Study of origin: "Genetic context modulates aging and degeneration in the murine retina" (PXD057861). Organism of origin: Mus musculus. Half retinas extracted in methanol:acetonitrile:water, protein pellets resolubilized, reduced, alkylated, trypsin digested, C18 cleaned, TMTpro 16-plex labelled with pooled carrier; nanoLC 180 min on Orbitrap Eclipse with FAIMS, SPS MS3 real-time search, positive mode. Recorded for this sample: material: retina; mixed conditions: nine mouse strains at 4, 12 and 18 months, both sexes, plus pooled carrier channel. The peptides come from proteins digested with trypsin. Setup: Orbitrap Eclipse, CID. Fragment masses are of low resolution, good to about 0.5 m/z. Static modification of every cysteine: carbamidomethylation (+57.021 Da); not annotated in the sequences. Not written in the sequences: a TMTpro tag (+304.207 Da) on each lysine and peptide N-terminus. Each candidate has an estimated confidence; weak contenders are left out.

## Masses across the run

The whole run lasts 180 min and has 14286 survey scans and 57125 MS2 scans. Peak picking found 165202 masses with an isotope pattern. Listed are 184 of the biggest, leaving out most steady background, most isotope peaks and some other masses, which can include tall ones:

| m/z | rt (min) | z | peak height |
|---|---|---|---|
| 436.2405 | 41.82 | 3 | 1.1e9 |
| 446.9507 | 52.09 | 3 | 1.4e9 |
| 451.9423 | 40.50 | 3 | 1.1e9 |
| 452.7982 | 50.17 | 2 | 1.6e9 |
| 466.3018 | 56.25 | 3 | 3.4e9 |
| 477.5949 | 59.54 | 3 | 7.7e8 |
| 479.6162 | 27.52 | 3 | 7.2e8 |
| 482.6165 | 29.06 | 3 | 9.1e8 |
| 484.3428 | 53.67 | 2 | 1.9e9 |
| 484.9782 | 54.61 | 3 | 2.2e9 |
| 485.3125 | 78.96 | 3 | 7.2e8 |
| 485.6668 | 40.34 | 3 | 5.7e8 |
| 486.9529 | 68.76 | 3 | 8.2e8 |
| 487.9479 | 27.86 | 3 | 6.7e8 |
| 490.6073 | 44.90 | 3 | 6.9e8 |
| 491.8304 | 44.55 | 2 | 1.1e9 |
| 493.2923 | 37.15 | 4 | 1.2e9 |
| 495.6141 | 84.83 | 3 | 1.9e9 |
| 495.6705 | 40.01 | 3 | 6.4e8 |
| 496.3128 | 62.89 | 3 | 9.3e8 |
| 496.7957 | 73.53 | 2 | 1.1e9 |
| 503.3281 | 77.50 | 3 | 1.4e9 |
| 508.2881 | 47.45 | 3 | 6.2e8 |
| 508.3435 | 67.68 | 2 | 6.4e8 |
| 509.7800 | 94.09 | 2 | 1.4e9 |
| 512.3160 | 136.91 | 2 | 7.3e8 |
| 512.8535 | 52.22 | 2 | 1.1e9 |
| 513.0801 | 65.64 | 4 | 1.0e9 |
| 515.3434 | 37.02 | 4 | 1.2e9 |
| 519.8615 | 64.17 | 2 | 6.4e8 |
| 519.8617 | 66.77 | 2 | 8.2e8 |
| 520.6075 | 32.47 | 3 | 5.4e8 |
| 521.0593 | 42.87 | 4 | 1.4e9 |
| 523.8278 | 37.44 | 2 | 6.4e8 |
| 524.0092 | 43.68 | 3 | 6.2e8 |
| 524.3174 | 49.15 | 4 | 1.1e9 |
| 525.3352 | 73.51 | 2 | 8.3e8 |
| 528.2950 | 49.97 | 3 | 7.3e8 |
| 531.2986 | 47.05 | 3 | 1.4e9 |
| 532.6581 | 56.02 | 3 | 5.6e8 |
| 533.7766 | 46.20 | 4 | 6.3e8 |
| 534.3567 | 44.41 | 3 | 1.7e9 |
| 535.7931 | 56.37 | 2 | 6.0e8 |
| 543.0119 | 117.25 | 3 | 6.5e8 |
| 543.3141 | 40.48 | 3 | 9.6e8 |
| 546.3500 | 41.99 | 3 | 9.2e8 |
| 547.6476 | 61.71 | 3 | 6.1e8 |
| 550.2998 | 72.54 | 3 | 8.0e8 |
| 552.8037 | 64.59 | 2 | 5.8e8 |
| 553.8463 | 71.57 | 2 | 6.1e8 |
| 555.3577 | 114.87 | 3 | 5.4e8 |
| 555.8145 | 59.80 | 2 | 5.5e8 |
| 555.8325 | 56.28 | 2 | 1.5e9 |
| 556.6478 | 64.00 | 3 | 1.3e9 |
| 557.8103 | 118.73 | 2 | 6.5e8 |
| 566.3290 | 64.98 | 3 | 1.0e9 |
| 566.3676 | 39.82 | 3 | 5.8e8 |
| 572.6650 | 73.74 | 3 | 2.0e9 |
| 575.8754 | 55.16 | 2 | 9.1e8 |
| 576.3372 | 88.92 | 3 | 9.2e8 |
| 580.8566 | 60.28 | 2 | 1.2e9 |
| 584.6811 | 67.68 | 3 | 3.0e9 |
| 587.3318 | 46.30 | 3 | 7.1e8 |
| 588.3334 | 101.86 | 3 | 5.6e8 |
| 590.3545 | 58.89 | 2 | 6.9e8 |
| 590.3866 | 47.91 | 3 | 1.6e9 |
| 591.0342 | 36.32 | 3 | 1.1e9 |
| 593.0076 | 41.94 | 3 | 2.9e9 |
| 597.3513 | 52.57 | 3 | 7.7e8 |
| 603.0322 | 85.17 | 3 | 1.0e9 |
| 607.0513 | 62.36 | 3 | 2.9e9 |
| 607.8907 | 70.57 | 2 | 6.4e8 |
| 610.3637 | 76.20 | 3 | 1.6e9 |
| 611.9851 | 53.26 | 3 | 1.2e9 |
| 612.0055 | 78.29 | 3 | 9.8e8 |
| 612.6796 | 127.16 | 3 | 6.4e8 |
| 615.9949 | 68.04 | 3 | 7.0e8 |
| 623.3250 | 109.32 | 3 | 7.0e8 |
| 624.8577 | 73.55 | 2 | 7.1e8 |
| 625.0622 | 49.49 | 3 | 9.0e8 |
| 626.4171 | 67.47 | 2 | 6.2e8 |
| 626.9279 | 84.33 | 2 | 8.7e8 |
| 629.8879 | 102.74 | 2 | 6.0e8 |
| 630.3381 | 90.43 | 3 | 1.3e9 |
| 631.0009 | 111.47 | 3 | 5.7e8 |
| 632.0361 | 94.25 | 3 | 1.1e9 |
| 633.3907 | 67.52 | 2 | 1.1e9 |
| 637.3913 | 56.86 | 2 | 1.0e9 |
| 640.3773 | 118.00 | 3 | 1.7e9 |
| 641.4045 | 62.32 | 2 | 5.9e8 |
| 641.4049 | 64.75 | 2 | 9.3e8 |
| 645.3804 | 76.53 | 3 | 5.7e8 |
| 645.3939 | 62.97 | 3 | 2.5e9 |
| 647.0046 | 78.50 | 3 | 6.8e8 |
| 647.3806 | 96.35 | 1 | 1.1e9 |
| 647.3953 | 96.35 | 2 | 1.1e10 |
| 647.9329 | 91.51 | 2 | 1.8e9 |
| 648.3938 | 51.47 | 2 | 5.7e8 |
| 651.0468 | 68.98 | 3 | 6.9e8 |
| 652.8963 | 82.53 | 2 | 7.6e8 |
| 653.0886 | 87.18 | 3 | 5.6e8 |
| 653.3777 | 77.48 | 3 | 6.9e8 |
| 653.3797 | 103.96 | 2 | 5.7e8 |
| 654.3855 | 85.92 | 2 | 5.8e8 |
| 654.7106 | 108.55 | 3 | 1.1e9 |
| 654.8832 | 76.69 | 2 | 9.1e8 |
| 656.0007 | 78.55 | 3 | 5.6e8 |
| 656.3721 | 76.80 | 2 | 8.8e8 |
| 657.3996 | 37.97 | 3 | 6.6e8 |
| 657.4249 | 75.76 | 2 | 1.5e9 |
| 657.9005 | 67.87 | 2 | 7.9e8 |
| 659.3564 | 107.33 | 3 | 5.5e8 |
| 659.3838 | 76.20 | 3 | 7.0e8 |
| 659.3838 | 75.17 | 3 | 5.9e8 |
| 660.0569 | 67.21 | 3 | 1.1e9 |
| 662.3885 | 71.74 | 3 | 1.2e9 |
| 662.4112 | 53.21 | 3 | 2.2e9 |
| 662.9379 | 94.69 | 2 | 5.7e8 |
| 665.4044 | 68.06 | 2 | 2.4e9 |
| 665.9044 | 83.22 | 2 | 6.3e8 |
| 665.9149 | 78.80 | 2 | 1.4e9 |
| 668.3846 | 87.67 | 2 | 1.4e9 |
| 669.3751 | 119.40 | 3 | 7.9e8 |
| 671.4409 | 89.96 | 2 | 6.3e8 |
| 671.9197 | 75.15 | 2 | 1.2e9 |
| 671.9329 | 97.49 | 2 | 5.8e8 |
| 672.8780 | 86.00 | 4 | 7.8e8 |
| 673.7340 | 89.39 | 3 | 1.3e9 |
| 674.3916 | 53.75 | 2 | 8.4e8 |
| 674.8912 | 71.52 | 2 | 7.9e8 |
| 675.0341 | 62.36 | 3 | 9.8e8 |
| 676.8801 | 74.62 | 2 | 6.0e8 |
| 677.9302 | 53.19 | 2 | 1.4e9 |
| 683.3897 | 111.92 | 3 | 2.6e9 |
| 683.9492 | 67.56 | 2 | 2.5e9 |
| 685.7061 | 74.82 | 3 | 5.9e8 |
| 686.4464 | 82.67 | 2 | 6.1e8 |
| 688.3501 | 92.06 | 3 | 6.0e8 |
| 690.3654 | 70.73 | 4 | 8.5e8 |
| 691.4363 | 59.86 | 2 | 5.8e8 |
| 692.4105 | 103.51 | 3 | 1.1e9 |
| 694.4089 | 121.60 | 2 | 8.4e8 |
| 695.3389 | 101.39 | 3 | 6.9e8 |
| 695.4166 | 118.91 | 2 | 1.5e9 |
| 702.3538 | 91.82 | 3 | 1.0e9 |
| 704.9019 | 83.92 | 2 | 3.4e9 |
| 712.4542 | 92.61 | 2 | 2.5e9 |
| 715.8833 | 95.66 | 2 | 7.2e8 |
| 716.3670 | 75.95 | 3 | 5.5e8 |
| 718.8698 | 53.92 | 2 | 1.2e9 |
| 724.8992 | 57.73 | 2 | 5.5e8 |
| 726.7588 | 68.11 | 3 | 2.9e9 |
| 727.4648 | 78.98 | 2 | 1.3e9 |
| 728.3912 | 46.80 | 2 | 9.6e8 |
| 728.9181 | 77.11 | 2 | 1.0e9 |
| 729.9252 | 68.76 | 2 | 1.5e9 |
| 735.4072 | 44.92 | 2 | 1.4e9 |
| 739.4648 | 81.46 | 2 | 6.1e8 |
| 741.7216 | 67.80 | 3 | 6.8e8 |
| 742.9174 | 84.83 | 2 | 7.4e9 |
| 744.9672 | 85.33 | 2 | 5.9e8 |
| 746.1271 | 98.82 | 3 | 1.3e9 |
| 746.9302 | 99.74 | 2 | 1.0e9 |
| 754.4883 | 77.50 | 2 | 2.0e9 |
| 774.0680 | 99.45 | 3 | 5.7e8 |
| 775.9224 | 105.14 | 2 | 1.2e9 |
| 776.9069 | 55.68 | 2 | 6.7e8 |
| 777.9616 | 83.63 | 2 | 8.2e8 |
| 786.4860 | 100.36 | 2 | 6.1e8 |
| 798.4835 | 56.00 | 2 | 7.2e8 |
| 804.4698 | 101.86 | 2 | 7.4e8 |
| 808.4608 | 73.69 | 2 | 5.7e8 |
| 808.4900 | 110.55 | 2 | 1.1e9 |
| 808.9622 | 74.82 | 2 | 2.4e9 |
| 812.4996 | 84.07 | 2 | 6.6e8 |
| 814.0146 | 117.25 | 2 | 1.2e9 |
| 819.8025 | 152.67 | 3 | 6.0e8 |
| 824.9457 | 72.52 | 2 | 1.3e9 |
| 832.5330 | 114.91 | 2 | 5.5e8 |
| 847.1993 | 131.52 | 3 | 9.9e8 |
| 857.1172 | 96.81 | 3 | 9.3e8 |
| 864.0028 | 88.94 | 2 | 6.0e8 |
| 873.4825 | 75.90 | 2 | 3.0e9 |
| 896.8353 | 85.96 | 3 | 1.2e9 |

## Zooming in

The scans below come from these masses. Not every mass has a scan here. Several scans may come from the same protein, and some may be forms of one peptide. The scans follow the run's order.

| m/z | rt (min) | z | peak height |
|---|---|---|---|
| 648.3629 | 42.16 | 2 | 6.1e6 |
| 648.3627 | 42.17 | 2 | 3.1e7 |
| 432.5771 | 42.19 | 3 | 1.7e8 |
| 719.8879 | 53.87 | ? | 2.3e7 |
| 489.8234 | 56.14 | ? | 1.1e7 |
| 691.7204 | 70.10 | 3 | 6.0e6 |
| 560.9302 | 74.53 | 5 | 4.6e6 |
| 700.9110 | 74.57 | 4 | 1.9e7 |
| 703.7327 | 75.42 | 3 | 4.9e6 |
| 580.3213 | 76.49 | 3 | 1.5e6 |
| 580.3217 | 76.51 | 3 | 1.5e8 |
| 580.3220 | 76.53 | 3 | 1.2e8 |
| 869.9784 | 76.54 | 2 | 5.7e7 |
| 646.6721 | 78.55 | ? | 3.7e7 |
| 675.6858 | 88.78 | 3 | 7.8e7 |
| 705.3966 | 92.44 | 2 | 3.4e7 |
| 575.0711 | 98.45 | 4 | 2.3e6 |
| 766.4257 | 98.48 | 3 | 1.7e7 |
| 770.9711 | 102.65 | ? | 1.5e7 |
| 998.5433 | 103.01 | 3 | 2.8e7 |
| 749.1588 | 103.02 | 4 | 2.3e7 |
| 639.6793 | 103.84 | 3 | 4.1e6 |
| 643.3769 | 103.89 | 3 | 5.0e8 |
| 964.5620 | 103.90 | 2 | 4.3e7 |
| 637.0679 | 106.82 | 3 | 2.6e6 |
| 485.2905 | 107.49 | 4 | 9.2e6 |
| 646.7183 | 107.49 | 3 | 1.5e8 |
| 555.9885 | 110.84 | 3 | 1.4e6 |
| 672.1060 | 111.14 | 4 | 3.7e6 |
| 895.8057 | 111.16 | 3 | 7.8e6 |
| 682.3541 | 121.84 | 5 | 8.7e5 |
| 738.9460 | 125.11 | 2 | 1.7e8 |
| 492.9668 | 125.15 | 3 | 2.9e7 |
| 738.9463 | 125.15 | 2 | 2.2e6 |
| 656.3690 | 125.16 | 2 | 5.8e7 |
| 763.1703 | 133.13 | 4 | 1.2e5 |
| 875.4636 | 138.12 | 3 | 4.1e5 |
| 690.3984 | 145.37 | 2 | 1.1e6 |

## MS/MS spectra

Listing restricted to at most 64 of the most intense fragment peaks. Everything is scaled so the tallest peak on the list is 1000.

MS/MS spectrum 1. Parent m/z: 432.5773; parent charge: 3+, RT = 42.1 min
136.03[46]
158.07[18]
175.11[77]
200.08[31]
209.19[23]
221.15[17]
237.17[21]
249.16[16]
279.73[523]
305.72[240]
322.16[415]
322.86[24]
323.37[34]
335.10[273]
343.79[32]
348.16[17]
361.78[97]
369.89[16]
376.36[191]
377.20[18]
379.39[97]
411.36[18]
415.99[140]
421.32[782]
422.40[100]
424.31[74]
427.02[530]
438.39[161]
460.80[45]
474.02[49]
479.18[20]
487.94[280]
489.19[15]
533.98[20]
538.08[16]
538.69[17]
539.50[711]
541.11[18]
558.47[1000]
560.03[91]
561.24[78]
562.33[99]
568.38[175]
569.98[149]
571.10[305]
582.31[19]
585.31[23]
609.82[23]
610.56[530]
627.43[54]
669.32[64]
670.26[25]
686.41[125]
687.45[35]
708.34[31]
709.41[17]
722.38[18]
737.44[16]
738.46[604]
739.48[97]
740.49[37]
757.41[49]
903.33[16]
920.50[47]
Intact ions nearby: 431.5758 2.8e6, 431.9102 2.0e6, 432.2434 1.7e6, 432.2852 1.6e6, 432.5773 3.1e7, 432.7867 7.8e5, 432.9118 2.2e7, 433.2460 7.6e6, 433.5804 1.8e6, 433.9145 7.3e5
Candidate sequences:
  AYAQHVFR [almost certain]
Protein: Recoverin (Rcvrn, P34057)
Peak annotations: imm Y (136.03); y1 (175.11); y4^2+ (279.73); b3^2+ (305.72); y2 (322.16); y5^2+ (343.79); b1 (376.36); b1 M+1 (377.20); y6^2+ (379.39); y3 (421.32); y3 M+1 (422.40); precursor-18^3+ (427.02); b5^2+ (438.39); y7^2+ (460.80); b6^2+ (487.94); b2 (539.50); y4 (558.47); b3 (610.56); y5 (686.41); y5 M+1 (687.45); b4 (738.46); b4 M+1 (739.48); y6 (757.41); y7 (920.50)

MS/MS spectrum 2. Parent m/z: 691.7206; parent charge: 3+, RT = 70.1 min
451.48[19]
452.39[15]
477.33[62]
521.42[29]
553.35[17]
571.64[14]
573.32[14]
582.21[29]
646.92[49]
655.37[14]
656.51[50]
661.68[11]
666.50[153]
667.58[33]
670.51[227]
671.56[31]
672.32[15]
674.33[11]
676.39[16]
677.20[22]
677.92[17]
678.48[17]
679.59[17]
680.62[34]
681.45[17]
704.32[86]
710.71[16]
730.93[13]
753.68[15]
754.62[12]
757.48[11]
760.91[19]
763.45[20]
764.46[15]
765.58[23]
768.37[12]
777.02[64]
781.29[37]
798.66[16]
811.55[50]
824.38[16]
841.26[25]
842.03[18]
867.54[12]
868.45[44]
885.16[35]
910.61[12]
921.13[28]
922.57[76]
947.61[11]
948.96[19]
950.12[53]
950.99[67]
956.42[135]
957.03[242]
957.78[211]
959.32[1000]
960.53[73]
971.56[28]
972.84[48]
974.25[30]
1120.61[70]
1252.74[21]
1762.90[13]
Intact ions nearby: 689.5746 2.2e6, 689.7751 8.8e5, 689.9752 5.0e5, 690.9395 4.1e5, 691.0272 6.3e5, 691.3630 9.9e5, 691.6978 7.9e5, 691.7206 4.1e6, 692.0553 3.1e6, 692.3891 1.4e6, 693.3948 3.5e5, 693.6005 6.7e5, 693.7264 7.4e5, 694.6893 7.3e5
Candidate sequences:
  SEKPLEDLTGGYR [almost certain]
Protein: Optineurin (Optn, Q8K3K8)
Peak annotations: b3^2+ (477.33); b2 (521.42); b6^2+ (646.92); y6 (666.50); y6 M+1 (667.58); b7^2+ (704.32); y11^2+ (777.02); y7 (781.29); b9^2+ (811.55); b11^2+ (868.45); b12^2+ (950.12); y10 (1120.61)

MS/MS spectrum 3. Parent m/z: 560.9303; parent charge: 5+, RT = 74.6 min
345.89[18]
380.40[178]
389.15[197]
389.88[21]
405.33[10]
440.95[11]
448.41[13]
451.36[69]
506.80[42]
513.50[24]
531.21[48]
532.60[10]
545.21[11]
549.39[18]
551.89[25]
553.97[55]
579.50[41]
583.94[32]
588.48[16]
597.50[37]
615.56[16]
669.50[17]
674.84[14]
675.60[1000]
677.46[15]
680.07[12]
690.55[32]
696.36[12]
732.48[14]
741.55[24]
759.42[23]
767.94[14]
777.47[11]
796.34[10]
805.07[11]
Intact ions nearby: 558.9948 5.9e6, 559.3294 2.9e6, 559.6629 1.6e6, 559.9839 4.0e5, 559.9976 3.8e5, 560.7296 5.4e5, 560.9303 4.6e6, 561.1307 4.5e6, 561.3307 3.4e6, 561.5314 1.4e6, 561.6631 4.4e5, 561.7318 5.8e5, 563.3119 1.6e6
Candidate sequences:
  EYVIALHMTTAGKPTQK [almost certain]
Protein: Recoverin (Rcvrn, P34057)
Peak annotations: y4-18^2+ (380.40); y4^2+ (389.15); y1 (451.36); b2 (597.50); b13^3+ (675.60)

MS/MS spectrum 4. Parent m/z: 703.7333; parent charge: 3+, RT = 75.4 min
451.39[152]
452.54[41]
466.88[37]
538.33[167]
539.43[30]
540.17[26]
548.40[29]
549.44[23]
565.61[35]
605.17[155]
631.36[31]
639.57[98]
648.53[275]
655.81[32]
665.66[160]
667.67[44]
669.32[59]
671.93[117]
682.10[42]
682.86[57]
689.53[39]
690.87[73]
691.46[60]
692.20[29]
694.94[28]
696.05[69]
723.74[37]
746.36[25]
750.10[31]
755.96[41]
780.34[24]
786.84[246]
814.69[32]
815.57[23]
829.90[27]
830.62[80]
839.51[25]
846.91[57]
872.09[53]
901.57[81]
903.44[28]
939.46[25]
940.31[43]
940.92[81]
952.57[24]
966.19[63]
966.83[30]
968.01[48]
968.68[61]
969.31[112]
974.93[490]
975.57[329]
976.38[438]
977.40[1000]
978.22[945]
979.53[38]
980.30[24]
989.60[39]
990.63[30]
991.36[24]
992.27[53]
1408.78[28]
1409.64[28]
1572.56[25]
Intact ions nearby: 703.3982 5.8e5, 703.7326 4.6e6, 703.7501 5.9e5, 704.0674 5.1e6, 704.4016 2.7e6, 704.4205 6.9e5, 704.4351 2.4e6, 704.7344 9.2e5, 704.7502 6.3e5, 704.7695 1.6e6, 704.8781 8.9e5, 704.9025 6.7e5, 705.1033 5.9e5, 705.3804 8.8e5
Candidate sequences:
  ITRQEFESIYSK [almost certain]
Protein: Recoverin (Rcvrn, P34057)
Peak annotations: y1 (451.39); y1 M+1 (452.54); b5^2+ (466.88); y2 (538.33); y2 M+1 (539.43); b7^2+ (605.17); b8-18^2+ (639.57); b8^2+ (648.53); b10^2+ or y10-18^2+ (786.84); y4 (814.69); b11^2+ (829.90); y5 (901.57); b9 (1408.78); b9 M+1 (1409.64)

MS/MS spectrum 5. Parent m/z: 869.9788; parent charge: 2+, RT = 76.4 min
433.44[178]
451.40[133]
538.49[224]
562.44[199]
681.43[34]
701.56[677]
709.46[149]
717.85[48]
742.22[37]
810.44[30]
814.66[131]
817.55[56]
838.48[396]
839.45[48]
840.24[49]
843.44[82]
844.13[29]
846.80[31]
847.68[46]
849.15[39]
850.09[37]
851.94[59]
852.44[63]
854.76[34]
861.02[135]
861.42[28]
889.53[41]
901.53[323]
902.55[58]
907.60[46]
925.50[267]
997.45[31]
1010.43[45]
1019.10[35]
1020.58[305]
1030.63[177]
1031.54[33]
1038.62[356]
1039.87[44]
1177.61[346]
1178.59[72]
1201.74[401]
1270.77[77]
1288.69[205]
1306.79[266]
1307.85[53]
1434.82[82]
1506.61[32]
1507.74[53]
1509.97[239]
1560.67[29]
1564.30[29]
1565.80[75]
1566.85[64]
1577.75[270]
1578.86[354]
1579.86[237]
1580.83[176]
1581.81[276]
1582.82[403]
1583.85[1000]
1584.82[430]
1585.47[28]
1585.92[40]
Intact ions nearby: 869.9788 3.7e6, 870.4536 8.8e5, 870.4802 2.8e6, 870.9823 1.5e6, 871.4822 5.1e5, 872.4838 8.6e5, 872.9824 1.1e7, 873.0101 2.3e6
Compared with scan 4, this peptide measures about 370.24 Da lighter. Recurring here: that scan's y1, y2, y4 and y5. Shifted by that mass: that scan's b9 to 1038.62 (b6 here).
Candidate sequences:
  QEFESIYSK [almost certain]
Protein: Recoverin (Rcvrn, P34057)
Peak annotations: b1 (433.44); y1 (451.40); y2 (538.49); b2 (562.44); a3 (681.43); y3 (701.56); b3 (709.46); a4 (810.44); y4 (814.66); b4 (838.48); b4 M+1 (839.45); precursor-18^2+ (861.02); y5 (901.53); y5 M+1 (902.55); b5-18 (907.60); b5 (925.50); b6-18 (1020.58); y6 (1030.63); y6 M+1 (1031.54); b6 (1038.62); y7 (1177.61); y7 M+1 (1178.59); b7 (1201.74); b8-18 (1270.77); b8 (1288.69); y8 (1306.79); y8 M+1 (1307.85)

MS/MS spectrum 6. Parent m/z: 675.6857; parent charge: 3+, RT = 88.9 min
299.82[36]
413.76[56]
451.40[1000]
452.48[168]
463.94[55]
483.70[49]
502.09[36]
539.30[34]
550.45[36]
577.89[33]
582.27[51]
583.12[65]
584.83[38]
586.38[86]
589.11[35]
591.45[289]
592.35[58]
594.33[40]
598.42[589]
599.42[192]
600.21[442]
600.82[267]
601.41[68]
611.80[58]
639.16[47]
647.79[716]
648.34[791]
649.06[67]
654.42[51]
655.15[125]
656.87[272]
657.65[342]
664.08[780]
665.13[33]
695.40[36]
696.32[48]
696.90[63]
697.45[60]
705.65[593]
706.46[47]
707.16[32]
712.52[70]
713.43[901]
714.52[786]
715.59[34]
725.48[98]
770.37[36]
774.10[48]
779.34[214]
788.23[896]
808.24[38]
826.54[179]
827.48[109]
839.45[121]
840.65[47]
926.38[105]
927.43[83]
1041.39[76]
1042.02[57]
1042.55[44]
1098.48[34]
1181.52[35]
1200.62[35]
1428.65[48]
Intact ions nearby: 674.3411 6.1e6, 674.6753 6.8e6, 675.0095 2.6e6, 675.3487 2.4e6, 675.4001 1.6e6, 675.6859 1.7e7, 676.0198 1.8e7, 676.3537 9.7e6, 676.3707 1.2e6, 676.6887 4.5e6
Candidate sequences:
  SFDANSDGTLDFK [almost certain]
Protein: Recoverin (Rcvrn, P34057)
Peak annotations: y2^2+ (299.82); y4^2+ (413.76); y1 (451.40); y1 M+1 (452.48); b6^2+ (463.94); b2 (539.30); y7^2+ (550.45); y8-18^2+ (584.83); b9-18^2+ (591.45); y2 (598.42); y2 M+1 (599.42); b9^2+ (600.21); b10-18^2+ (647.79); b3 (654.42); b10^2+ (656.87); y3-18 (695.40); a4 (697.45); b11-18^2+ (705.65); y3 (713.43); b4 (725.48); b12-18^2+ or b12-17^2+ (779.34); b12^2+ (788.23); y4 (826.54); y4 M+1 (827.48); b5 (839.45); b5 M+1 (840.65); b6 (926.38); b7 (1041.39); b8 (1098.48); b9-18 (1181.52)

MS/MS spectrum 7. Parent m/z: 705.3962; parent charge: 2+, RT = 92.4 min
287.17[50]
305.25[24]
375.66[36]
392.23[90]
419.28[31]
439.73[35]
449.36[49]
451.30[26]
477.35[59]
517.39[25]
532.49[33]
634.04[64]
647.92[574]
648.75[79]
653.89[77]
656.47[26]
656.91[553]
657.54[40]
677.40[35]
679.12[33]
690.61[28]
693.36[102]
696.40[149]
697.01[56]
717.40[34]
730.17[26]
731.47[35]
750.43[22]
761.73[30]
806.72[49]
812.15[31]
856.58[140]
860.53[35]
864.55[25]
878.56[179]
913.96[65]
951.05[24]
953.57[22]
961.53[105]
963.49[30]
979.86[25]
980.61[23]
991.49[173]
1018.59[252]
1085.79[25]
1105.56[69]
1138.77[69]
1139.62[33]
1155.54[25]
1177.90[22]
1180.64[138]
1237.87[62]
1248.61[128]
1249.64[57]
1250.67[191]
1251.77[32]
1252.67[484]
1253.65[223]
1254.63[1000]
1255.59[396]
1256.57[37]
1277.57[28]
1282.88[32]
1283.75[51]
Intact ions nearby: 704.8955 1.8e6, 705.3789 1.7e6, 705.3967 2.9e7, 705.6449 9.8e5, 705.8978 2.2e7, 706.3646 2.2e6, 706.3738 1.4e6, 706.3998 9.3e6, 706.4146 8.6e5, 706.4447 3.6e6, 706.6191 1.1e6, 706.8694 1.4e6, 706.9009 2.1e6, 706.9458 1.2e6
Candidate sequences:
  SGPFGQIFRP [about even]
  SGPFGQLFRP [about even]
Mass alone cannot separate the I and L versions.
Protein: Tubulin beta-5 chain (Tubb5, P99024) (or a close relative)
Peak annotations for the leading candidate: b1 (392.23); y3 (419.28); b2 (449.36); b9^2+ (647.92); b4 (693.36); precursor-18^2+ (696.40); y6 (717.40); b5 (750.43); b6-18 (860.53); y7 (864.55); b6 (878.56); y8 (961.53); b7 (991.49); y9 (1018.59); b8 (1138.77); b8 M+1 (1139.62)

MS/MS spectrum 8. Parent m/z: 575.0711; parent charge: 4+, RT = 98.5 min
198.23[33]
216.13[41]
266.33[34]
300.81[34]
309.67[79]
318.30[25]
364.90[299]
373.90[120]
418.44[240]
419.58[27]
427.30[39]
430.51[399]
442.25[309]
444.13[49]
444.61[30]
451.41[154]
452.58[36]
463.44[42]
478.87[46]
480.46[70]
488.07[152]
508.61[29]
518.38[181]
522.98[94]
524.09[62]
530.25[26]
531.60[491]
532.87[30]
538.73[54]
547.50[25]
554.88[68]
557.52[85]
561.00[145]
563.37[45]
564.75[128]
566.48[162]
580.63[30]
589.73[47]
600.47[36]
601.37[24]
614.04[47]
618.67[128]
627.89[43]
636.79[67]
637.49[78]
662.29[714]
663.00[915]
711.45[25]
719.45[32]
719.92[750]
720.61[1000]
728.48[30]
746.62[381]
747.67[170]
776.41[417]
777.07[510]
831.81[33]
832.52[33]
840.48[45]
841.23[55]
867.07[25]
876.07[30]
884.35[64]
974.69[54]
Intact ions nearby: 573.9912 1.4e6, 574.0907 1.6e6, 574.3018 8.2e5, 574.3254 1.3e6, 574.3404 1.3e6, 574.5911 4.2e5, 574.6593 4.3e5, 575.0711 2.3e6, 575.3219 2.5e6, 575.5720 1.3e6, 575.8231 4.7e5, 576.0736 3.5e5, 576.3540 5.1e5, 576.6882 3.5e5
Candidate sequences:
  IISQLDPVNEHMLNTIR [almost certain]
Protein: ATP-dependent RNA helicase A (Dhx9, O70133)
Peak annotations: b4^2+ (373.90); b1 (418.44); b1 M+1 (419.58); b5^2+ (430.51); y11^3+ (442.25); b6^2+ (488.07); y13^3+ (518.38); b2 (531.60); y14^3+ (561.00); y9^2+ (564.75); y10^2+ (614.04); b3 (618.67); y11^2+ (662.29); y12^2+ (719.92); b4 (746.62); b11^2+ or y13^2+ (776.41); b6 (974.69)

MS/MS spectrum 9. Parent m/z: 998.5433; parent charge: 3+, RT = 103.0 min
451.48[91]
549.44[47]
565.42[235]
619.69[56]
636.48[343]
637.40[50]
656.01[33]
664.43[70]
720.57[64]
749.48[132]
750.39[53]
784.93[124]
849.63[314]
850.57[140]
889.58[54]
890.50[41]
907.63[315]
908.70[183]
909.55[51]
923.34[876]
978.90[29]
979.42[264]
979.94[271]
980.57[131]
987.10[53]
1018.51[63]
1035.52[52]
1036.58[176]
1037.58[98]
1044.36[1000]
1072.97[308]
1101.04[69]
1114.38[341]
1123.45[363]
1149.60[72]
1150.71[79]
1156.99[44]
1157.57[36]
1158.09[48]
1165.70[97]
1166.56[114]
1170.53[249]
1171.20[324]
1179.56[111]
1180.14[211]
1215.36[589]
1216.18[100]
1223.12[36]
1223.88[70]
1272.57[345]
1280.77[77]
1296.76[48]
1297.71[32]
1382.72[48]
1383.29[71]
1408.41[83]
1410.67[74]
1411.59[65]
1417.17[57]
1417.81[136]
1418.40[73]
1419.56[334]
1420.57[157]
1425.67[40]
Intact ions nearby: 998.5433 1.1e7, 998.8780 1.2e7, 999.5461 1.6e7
Candidate sequences:
  EDDKLTEEEFIEGTLANK [almost certain]
Protein: Recoverin (Rcvrn, P34057)
Peak annotations: y1 (451.48); y2 (565.42); y3 (636.48); y3 M+1 (637.40); b6^2+ (656.01); b3 (664.43); b7^2+ (720.57); y4 (749.48); y4 M+1 (750.39); b8^2+ (784.93); b9^2+ (849.63); y5 (850.57); y6-18 (889.58); y6 (907.63); y6 M+1 (908.70); b10^2+ (923.34); b11^2+ (979.94); y7 (1036.58); y7 M+1 (1037.58); b12^2+ (1044.36); b13^2+ (1072.97); b14^2+ (1123.45); y8 (1149.60); y15^2+ (1165.70); b15^2+ (1179.56); b16^2+ (1215.36); y16^2+ (1223.12); b17^2+ (1272.57); y17^2+ (1280.77); y9 (1296.76); y9 M+1 (1297.71)

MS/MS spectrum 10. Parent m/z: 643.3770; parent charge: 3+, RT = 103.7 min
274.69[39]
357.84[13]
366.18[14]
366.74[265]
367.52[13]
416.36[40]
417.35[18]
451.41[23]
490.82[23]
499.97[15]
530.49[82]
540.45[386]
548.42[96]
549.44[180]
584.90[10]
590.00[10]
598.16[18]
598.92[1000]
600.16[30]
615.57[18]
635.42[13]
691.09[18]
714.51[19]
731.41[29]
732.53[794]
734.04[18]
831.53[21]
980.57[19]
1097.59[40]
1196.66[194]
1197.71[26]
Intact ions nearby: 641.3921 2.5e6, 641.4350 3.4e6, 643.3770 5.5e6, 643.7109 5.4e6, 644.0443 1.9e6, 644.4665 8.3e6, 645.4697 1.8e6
Candidate sequences:
  IMNTFSVVPSPK [almost certain]
Protein: Tubulin beta-5 chain (Tubb5, P99024) (or a close relative)
Peak annotations: y2^2+ (274.69); y4^2+ (366.74); y5^2+ (416.36); y1 (451.41); b6-18^2+ (490.82); y2-18 (530.49); b7-18^2+ (540.45); y2 (548.42); b2 or b7^2+ (549.44); b8^2+ (598.92); y4 (732.53); y5 (831.53); b7 (1097.59); b8 (1196.66); b8 M+1 (1197.71)

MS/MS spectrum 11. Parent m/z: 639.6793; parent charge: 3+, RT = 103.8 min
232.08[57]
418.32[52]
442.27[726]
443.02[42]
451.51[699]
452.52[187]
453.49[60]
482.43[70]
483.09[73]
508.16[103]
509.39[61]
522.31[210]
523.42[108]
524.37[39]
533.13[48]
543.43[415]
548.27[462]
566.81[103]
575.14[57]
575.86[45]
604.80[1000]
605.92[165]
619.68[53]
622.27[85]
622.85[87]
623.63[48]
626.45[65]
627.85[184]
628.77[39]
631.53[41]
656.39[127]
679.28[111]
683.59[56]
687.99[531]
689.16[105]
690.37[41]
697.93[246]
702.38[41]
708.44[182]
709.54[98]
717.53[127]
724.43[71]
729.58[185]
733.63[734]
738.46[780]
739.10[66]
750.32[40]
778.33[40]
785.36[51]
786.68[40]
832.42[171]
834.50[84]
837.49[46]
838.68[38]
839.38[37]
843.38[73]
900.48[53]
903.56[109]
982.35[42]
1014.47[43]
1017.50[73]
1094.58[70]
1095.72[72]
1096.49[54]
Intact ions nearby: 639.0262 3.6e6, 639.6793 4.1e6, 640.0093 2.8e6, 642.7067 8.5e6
Candidate sequences:
  LDALDANDELTPLGR [almost certain]
Protein: ATP-dependent RNA helicase A (Dhx9, O70133)
Peak annotations: y2 (232.08); b1 (418.32); y4 (442.27); y9^2+ (508.16); y5 or y10^2+ (543.43); b8^2+ (566.81); b9-18^2+ (622.27); b9^2+ (631.53); y6 (656.39); b10^2+ (687.99); b4 (717.53); b11-18^2+ (729.58); b11^2+ (738.46); y14^2+ (750.32); y7 (785.36); b5 (832.42); b13-18^2+ (834.50); y8 (900.48); b6 (903.56); y9 (1014.47); b7 (1017.50)

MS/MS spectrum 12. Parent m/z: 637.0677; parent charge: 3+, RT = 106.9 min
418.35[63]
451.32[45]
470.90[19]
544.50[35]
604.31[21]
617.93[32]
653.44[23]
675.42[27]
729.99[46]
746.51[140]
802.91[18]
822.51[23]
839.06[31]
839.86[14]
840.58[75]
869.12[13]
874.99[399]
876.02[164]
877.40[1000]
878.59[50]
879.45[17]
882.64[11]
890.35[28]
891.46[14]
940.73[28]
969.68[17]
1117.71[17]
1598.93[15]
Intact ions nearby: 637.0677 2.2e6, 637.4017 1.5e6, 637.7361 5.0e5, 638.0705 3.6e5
Candidate sequences:
  IWAFFGKK [almost certain]
Protein: Recoverin (Rcvrn, P34057)
Peak annotations: b1 (418.35); y1 (451.32); y4^2+ (544.50); b2 (604.31); y5^2+ (617.93); y6^2+ (653.44); b3 (675.42); b7^2+ (729.99); y7^2+ (746.51); b4 (822.51); y3 (940.73)

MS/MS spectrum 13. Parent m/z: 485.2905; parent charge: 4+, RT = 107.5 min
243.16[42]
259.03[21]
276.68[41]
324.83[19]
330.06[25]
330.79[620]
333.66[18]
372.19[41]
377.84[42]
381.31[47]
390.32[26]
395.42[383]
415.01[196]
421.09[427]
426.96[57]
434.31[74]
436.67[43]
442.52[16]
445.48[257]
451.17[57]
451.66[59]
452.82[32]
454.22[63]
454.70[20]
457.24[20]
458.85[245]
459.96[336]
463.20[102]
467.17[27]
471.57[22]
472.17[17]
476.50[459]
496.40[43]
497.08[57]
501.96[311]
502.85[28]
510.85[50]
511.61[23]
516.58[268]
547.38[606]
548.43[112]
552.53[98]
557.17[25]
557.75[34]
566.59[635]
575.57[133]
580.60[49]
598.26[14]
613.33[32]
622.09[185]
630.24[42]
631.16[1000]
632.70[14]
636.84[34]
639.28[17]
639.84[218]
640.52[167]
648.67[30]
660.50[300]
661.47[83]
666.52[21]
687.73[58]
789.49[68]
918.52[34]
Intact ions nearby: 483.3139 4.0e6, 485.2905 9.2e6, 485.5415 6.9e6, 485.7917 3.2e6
Candidate sequences:
  EILEELQLNTK [almost certain]
Protein: Recoverin (Rcvrn, P34057)
Peak annotations: y2^2+ (276.68); b3^2+ (330.79); y4^2+ (390.32); b4^2+ (395.42); y5-18^2+ (445.48); b5^2+ (459.96); y6^2+ (510.85); b6^2+ (516.58); b2 (547.38); b2 M+1 (548.43); y2 (552.53); y7^2+ (575.57); y8^2+ (639.84); b3 (660.50); b3 M+1 (661.47); y3 (666.52); b4 (789.49); b5 (918.52)

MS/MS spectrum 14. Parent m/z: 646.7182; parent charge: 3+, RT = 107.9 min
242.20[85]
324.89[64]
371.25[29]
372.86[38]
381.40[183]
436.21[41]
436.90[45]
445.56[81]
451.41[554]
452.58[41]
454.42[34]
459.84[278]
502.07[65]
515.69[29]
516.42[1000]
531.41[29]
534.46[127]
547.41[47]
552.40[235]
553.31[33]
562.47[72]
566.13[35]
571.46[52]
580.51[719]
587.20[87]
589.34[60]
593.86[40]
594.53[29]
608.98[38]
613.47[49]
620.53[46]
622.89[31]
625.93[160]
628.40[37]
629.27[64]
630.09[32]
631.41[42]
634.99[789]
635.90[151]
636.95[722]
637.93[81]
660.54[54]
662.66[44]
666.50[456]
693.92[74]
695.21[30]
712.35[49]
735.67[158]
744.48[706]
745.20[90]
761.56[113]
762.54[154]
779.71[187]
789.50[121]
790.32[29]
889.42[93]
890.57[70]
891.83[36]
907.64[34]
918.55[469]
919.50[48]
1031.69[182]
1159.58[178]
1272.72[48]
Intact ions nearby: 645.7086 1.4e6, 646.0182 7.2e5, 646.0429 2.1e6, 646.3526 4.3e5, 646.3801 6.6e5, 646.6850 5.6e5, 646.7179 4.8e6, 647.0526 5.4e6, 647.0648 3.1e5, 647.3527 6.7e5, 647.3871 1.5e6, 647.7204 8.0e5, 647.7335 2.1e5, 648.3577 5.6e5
Same neutral mass as scan 13, in a different charge state and at about the same time. Recurring here: that scan's b2, b3, b4, b5, b5^2+, b6^2+, y2 and y3.
Candidate sequences:
  EILEELQLNTK [almost certain]
Protein: Recoverin (Rcvrn, P34057)
Peak annotations: y5-18^2+ (445.56); y1 (451.41); y1 M+1 (452.58); y5^2+ (454.42); b5^2+ (459.84); b6^2+ (516.42); y2-18 (534.46); b2 (547.41); y2 (552.40); y2 M+1 (553.31); b7-18^2+ (571.46); b7^2+ (580.51); b8^2+ (636.95); b3 (660.54); y3 (666.50); b9^2+ (693.92); b10-18^2+ (735.67); b10^2+ (744.48); y4-18 or a4 (761.56); y4-17 (762.54); y4 (779.71); b4 (789.50); b4 M+1 (790.32); y5 (907.64); b5 (918.55); b5 M+1 (919.50); b6 (1031.69); b7 (1159.58); b8 (1272.72)

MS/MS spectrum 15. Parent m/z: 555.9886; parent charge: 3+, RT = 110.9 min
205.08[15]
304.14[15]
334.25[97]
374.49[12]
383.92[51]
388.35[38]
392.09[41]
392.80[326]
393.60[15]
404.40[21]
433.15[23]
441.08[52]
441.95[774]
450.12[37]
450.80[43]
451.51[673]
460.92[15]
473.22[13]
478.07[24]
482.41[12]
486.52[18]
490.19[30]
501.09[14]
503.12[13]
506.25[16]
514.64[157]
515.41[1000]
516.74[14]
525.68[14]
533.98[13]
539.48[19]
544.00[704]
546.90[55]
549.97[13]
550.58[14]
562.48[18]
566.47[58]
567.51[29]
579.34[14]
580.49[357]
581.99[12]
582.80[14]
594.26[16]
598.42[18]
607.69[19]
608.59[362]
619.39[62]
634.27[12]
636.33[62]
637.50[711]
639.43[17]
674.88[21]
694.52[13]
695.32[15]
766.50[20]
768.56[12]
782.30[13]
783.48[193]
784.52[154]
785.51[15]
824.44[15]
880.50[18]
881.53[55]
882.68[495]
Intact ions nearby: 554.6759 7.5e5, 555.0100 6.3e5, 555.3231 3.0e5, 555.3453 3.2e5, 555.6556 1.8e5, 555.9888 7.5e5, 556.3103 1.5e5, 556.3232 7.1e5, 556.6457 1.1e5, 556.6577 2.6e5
Candidate sequences:
  SPFFVFGEK [almost certain]
Protein: ATP-dependent RNA helicase A (Dhx9, O70133)
Peak annotations: b5^2+ (441.95); y1 (451.51); b6^2+ (515.41); b7^2+ (544.00); y2 (580.49); b8^2+ or a3 (608.59); b3 (636.33); y3 (637.50); b4 (783.48); b5 (882.68)

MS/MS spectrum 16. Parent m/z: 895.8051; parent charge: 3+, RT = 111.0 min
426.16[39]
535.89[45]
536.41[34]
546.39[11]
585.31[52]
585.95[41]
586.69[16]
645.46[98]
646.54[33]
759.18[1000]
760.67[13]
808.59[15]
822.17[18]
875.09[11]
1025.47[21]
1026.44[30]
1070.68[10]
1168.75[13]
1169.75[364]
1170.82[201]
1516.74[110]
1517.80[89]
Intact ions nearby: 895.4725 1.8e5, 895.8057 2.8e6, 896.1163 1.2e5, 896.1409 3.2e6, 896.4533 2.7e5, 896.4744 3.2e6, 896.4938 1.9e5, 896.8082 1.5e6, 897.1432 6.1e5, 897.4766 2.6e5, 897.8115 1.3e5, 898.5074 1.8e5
Candidate sequences:
  GAIVPAQEVPPPTVPMDYSWAR [about even]
Protein: ATP-citrate synthase (Acly, Q91V92), if the peptide is right
Peak annotations: b8^2+ (535.89); b3 (546.39); b9^2+ (585.31); b4 (645.46); b4 M+1 (646.54); y13^2+ (759.18); y8 (1025.47); b8 (1070.68); b9 (1169.75); b9 M+1 (1170.82); y13 (1516.74); y13 M+1 (1517.80)

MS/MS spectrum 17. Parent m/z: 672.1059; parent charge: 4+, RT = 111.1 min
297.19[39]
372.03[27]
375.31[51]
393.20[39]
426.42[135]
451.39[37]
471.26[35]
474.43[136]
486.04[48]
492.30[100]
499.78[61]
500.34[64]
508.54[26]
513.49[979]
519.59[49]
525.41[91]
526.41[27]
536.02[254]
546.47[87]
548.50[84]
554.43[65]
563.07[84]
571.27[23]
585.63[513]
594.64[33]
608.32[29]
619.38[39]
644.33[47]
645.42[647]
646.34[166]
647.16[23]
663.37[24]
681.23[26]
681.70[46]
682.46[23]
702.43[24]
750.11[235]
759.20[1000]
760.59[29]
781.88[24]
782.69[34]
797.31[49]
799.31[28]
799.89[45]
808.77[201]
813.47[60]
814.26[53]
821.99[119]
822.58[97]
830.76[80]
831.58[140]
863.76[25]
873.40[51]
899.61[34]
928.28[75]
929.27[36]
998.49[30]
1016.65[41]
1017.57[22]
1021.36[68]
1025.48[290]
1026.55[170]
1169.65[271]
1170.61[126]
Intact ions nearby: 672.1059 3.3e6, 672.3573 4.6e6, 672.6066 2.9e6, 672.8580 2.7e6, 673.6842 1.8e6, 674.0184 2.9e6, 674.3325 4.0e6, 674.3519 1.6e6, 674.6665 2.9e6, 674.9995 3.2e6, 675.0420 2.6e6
Candidate sequences:
  GAIVPAQEVPPPTVPMDYSWAR [almost certain]
Protein: ATP-citrate synthase (Acly, Q91V92)
Peak annotations: y8^2+ (513.49); b8^2+ (536.02); b3 (546.47); y9^2+ (563.07); b9^2+ (585.63); b4 (645.42); b4 M+1 (646.34); y13^2+ (759.20); y6 (797.31); y14^2+ (808.77); b6 (813.47); b14-18^2+ (821.99); y8 (1025.48); y8 M+1 (1026.55); b9 (1169.65); b9 M+1 (1170.61)

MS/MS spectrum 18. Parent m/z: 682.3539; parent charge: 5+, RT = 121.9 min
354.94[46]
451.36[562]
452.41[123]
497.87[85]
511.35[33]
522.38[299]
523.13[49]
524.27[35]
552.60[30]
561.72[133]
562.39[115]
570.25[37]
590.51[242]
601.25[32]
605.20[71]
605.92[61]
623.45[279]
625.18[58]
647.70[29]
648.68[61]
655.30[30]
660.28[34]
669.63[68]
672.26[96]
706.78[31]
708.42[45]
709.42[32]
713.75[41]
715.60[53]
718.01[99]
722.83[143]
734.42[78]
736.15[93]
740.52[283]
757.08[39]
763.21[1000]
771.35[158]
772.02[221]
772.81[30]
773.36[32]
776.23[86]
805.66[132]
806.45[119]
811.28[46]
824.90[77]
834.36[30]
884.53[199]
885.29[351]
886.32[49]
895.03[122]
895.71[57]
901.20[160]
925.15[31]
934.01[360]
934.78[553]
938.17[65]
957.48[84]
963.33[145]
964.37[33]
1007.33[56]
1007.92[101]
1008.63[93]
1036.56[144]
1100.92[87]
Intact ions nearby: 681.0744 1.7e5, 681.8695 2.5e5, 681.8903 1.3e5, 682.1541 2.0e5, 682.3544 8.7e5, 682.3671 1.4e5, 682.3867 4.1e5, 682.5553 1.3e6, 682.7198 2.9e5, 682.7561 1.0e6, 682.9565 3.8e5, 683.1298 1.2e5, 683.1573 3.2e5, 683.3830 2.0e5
Candidate sequences:
  SGPFGQIFRPDNFVFGQSGAGNN[Deamidated]WAK [about even]
  SGPFGQIFRPDNFVFGQSGAGN[Deamidated]NWAK [less likely]
  SGPFGQIFRPDN[Deamidated]FVFGQSGAGNNWAK [less likely]
The fragments leave the site open.
Protein: Tubulin beta-5 chain (Tubb5, P99024) (or a close relative)
Peak annotations for the leading candidate: y1 (451.36); y1 M+1 (452.41); y6^2+ (497.87); y2 (522.38); y8^2+ (561.72); y3 (708.42); y12^2+ (771.35); b13^2+ (884.53); b14^2+ (934.01); b15^2+ (1007.92)

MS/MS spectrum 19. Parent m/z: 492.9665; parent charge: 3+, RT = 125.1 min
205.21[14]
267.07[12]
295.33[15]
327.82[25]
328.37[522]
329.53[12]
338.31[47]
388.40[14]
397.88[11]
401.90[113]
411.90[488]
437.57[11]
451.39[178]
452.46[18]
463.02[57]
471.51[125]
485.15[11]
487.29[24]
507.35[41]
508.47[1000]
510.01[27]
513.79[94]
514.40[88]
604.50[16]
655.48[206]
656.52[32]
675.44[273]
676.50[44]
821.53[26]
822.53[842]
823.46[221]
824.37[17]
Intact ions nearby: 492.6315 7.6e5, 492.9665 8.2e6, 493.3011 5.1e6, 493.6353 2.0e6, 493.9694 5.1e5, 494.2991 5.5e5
Against scan 12, the neutral mass is about 432.30 Da lighter. Shared peaks include that scan's b3, b4 and y1. Shifted by that mass, divided by the ion's charge: scan 12's b7^2+ to 513.79 (b6^2+ here), y3 to 508.47 (y2 here), y4^2+ to 328.37 (y3^2+ here), y5^2+ to 401.90 (y4^2+ here).
Candidate sequences:
  IWAFFGK [almost certain]
Protein: Recoverin (Rcvrn, P34057)
Peak annotations: y3^2+ (328.37); b3^2+ (338.31); y4^2+ (401.90); b4^2+ (411.90); y1 (451.39); y1 M+1 (452.46); precursor-18^3+ (487.29); y2 (508.47); b6^2+ (513.79); y3 (655.48); y3 M+1 (656.52); b3 (675.44); b3 M+1 (676.50); b4 (822.53); b4 M+1 (823.46)

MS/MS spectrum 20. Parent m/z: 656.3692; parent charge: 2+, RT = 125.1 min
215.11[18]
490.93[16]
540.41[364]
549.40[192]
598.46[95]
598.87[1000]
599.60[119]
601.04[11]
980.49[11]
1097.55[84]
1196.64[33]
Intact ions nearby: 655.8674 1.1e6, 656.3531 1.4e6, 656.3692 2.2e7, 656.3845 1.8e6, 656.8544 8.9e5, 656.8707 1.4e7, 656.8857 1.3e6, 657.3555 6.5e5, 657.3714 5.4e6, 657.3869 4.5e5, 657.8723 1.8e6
Compared with scan 10, the neutral mass is about 616.39 Da lighter. Recurring here: scan 10's b7 and b8. Shifted by that mass: scan 10's y5 to 215.11 (y2 here).
Candidate sequences:
  IMNTFSVVP [highly likely]
Protein: Tubulin beta-5 chain (Tubb5, P99024) (or a close relative)
Peak annotations: y2 (215.11); b2 (549.40); b6-18 (980.49); b7 (1097.55); b8 (1196.64)

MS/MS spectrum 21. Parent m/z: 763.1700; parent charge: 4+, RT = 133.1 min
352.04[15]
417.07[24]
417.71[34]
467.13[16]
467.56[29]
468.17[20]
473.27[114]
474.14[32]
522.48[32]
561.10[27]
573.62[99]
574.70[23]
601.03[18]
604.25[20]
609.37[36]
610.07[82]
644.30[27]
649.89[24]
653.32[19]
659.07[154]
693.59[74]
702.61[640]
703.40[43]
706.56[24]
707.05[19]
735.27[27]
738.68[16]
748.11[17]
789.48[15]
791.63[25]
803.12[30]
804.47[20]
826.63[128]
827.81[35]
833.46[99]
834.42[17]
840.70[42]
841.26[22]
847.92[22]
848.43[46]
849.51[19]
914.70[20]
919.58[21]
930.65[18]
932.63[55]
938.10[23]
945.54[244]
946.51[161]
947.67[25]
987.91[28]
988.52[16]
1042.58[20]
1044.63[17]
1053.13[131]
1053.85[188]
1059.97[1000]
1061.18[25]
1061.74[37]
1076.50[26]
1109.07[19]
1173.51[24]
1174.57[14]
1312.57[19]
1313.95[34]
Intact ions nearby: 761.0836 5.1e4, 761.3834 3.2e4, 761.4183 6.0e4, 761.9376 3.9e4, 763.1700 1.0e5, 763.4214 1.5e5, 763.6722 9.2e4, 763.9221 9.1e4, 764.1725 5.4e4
Candidate sequences:
  LAVNMVPFPRLHFFMPGFAPLTSR [almost certain]
Protein: Tubulin beta-5 chain (Tubb5, P99024) (or a close relative)
Peak annotations: y9^2+ (473.27); y5 (573.62); y5 M+1 (574.70); b13^3+ (610.07); y6 (644.30); b14^3+ (659.07); b4 or b15^3+ (702.61); y7 (791.63); b19^3+ (826.63); b5 (833.46); b5 M+1 (834.42); b12^2+ (840.70); y8 (848.43); y8 M+1 (849.51); b6 (932.63); y9 (945.54); y9 M+1 (946.51); b15^2+ (1053.13); y18^2+ (1059.97); y10 (1076.50)

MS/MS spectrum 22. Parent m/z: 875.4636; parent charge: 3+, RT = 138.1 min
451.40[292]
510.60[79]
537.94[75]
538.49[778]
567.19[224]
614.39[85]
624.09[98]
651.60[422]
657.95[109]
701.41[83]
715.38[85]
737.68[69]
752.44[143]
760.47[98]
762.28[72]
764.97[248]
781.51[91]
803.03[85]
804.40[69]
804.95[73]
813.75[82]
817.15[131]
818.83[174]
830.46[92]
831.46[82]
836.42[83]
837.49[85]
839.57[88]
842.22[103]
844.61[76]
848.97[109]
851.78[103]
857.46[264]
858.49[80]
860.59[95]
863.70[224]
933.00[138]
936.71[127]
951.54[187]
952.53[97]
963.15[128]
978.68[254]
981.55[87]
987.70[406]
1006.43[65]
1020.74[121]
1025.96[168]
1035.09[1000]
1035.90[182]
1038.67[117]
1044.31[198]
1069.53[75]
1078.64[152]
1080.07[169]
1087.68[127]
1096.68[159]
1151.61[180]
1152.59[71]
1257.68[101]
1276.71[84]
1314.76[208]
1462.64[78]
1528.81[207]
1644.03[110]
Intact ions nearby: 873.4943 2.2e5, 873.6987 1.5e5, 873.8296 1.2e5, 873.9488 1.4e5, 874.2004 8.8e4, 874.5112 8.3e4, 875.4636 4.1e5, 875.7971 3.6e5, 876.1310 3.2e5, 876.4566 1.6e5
Candidate sequences:
  LEWAFSLYDVDGN[Deamidated]GTISK [highly likely]
Protein: Recoverin (Rcvrn, P34057)
Peak annotations: y1 (451.40); y2 (538.49); y3 (651.60); b9^2+ or b3-18 (715.38); y11^2+ (737.68); y4 (752.44); b10^2+ (764.97); b4 (804.40); y13^2+ (837.49); b12-18^2+ (842.22); b5 (951.54); b5 M+1 (952.53); b15-18^2+ (978.68); y7 (981.55); b15^2+ (987.70); b16-18^2+ (1035.09); b6 (1038.67); b16^2+ (1044.31); y8-18 or b17-18^2+ (1078.64); b17^2+ (1087.68); y8 (1096.68); b7 (1151.61); b7 M+1 (1152.59); b8 (1314.76); b10 (1528.81)

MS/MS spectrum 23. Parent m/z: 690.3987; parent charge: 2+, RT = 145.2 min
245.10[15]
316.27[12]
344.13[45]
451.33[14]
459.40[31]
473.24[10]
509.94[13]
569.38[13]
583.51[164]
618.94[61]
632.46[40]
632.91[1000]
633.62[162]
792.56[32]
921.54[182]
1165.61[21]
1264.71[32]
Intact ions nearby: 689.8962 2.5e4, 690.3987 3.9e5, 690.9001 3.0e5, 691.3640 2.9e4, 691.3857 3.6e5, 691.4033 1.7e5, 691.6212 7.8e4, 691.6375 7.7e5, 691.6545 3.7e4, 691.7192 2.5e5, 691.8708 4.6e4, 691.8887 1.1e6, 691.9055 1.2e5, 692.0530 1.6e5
Candidate sequences:
  NFLIEPFVP [highly likely]
Protein: ATP-citrate synthase (Acly, Q91V92)
Peak annotations: y3-18 (344.13); y4 (459.40); b4 (792.56); b5 (921.54); b7 (1165.61); b8 (1264.71)

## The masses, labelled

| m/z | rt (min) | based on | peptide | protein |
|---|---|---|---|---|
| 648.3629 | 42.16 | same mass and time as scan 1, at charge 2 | AYAQHVFR | Rcvrn |
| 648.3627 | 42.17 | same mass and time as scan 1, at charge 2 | AYAQHVFR | Rcvrn |
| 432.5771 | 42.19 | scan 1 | AYAQHVFR | Rcvrn |
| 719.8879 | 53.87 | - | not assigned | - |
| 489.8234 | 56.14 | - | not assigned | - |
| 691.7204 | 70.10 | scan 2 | SEKPLEDLTGGYR | Optn |
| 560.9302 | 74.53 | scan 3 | EYVIALHMTTAGKPTQK | Rcvrn |
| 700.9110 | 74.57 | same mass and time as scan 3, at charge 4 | EYVIALHMTTAGKPTQK | Rcvrn |
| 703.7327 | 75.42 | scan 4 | ITRQEFESIYSK | Rcvrn |
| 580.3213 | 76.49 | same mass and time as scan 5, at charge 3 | QEFESIYSK | Rcvrn |
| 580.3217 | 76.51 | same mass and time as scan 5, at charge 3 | QEFESIYSK | Rcvrn |
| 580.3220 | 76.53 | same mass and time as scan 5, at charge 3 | QEFESIYSK | Rcvrn |
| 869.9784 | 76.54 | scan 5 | QEFESIYSK | Rcvrn |
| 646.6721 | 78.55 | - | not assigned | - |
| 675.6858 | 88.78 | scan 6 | SFDANSDGTLDFK | Rcvrn |
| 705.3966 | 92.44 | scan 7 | SGPFGQIFRP (I or L uncertain) | Tubb5 (or a close relative) |
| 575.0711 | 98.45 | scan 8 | IISQLDPVNEHMLNTIR | Dhx9 |
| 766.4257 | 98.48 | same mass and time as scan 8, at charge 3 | IISQLDPVNEHMLNTIR | Dhx9 |
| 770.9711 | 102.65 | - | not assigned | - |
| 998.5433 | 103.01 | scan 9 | EDDKLTEEEFIEGTLANK | Rcvrn |
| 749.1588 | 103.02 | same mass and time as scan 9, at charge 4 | EDDKLTEEEFIEGTLANK | Rcvrn |
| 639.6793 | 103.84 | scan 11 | LDALDANDELTPLGR | Dhx9 |
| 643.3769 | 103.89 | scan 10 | IMNTFSVVPSPK | Tubb5 (or a close relative) |
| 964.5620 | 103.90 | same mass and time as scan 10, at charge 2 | IMNTFSVVPSPK | Tubb5 (or a close relative) |
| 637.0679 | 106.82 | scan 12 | IWAFFGKK | Rcvrn |
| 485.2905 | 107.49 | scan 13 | EILEELQLNTK | Rcvrn |
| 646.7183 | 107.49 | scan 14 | EILEELQLNTK | Rcvrn |
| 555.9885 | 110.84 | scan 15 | SPFFVFGEK | Dhx9 |
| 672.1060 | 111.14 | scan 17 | GAIVPAQEVPPPTVPMDYSWAR | Acly |
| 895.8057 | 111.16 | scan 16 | GAIVPAQEVPPPTVPMDYSWAR (uncertain) | Acly, if the peptide is right |
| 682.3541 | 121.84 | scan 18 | SGPFGQIFRPDNFVFGQSGAGNN[Deamidated]WAK (site uncertain) | Tubb5 (or a close relative) |
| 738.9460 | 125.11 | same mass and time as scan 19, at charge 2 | IWAFFGK | Rcvrn |
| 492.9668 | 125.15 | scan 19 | IWAFFGK | Rcvrn |
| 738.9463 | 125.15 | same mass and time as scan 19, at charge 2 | IWAFFGK | Rcvrn |
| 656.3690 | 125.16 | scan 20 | IMNTFSVVP | Tubb5 (or a close relative) |
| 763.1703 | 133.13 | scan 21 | LAVNMVPFPRLHFFMPGFAPLTSR | Tubb5 (or a close relative) |
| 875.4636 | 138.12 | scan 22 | LEWAFSLYDVDGN[Deamidated]GTISK | Rcvrn |
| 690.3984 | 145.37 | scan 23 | NFLIEPFVP | Acly |

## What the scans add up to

- Scans 1, 3, 4, 5, 6, 9, 12, 13, 14, 19 and 22: 10 peptides of Recoverin (Rcvrn, P34057). These scans cover residues 12-22, 44-55, 64-119 and 155-180 of its 202 residues.
- Scans 7, 10, 18, 20 and 21: 5 peptides of Tubulin beta-5 chain (Tubb5, P99024). These scans cover residues 78-103, 163-174 and 253-276 of its 444 residues. Each could also come from a close relative.
- Scans 8, 11 and 15: 3 peptides of ATP-dependent RNA helicase A (Dhx9, O70133). These scans cover residues 841-855, 1042-1050 and 1121-1137 of its 1380 residues.
- Scans 17 and 23: 2 peptides of ATP-citrate synthase (Acly, Q91V92). These scans cover residues 104-112 and 798-819 of its 1091 residues. Scan 16 may belong here too.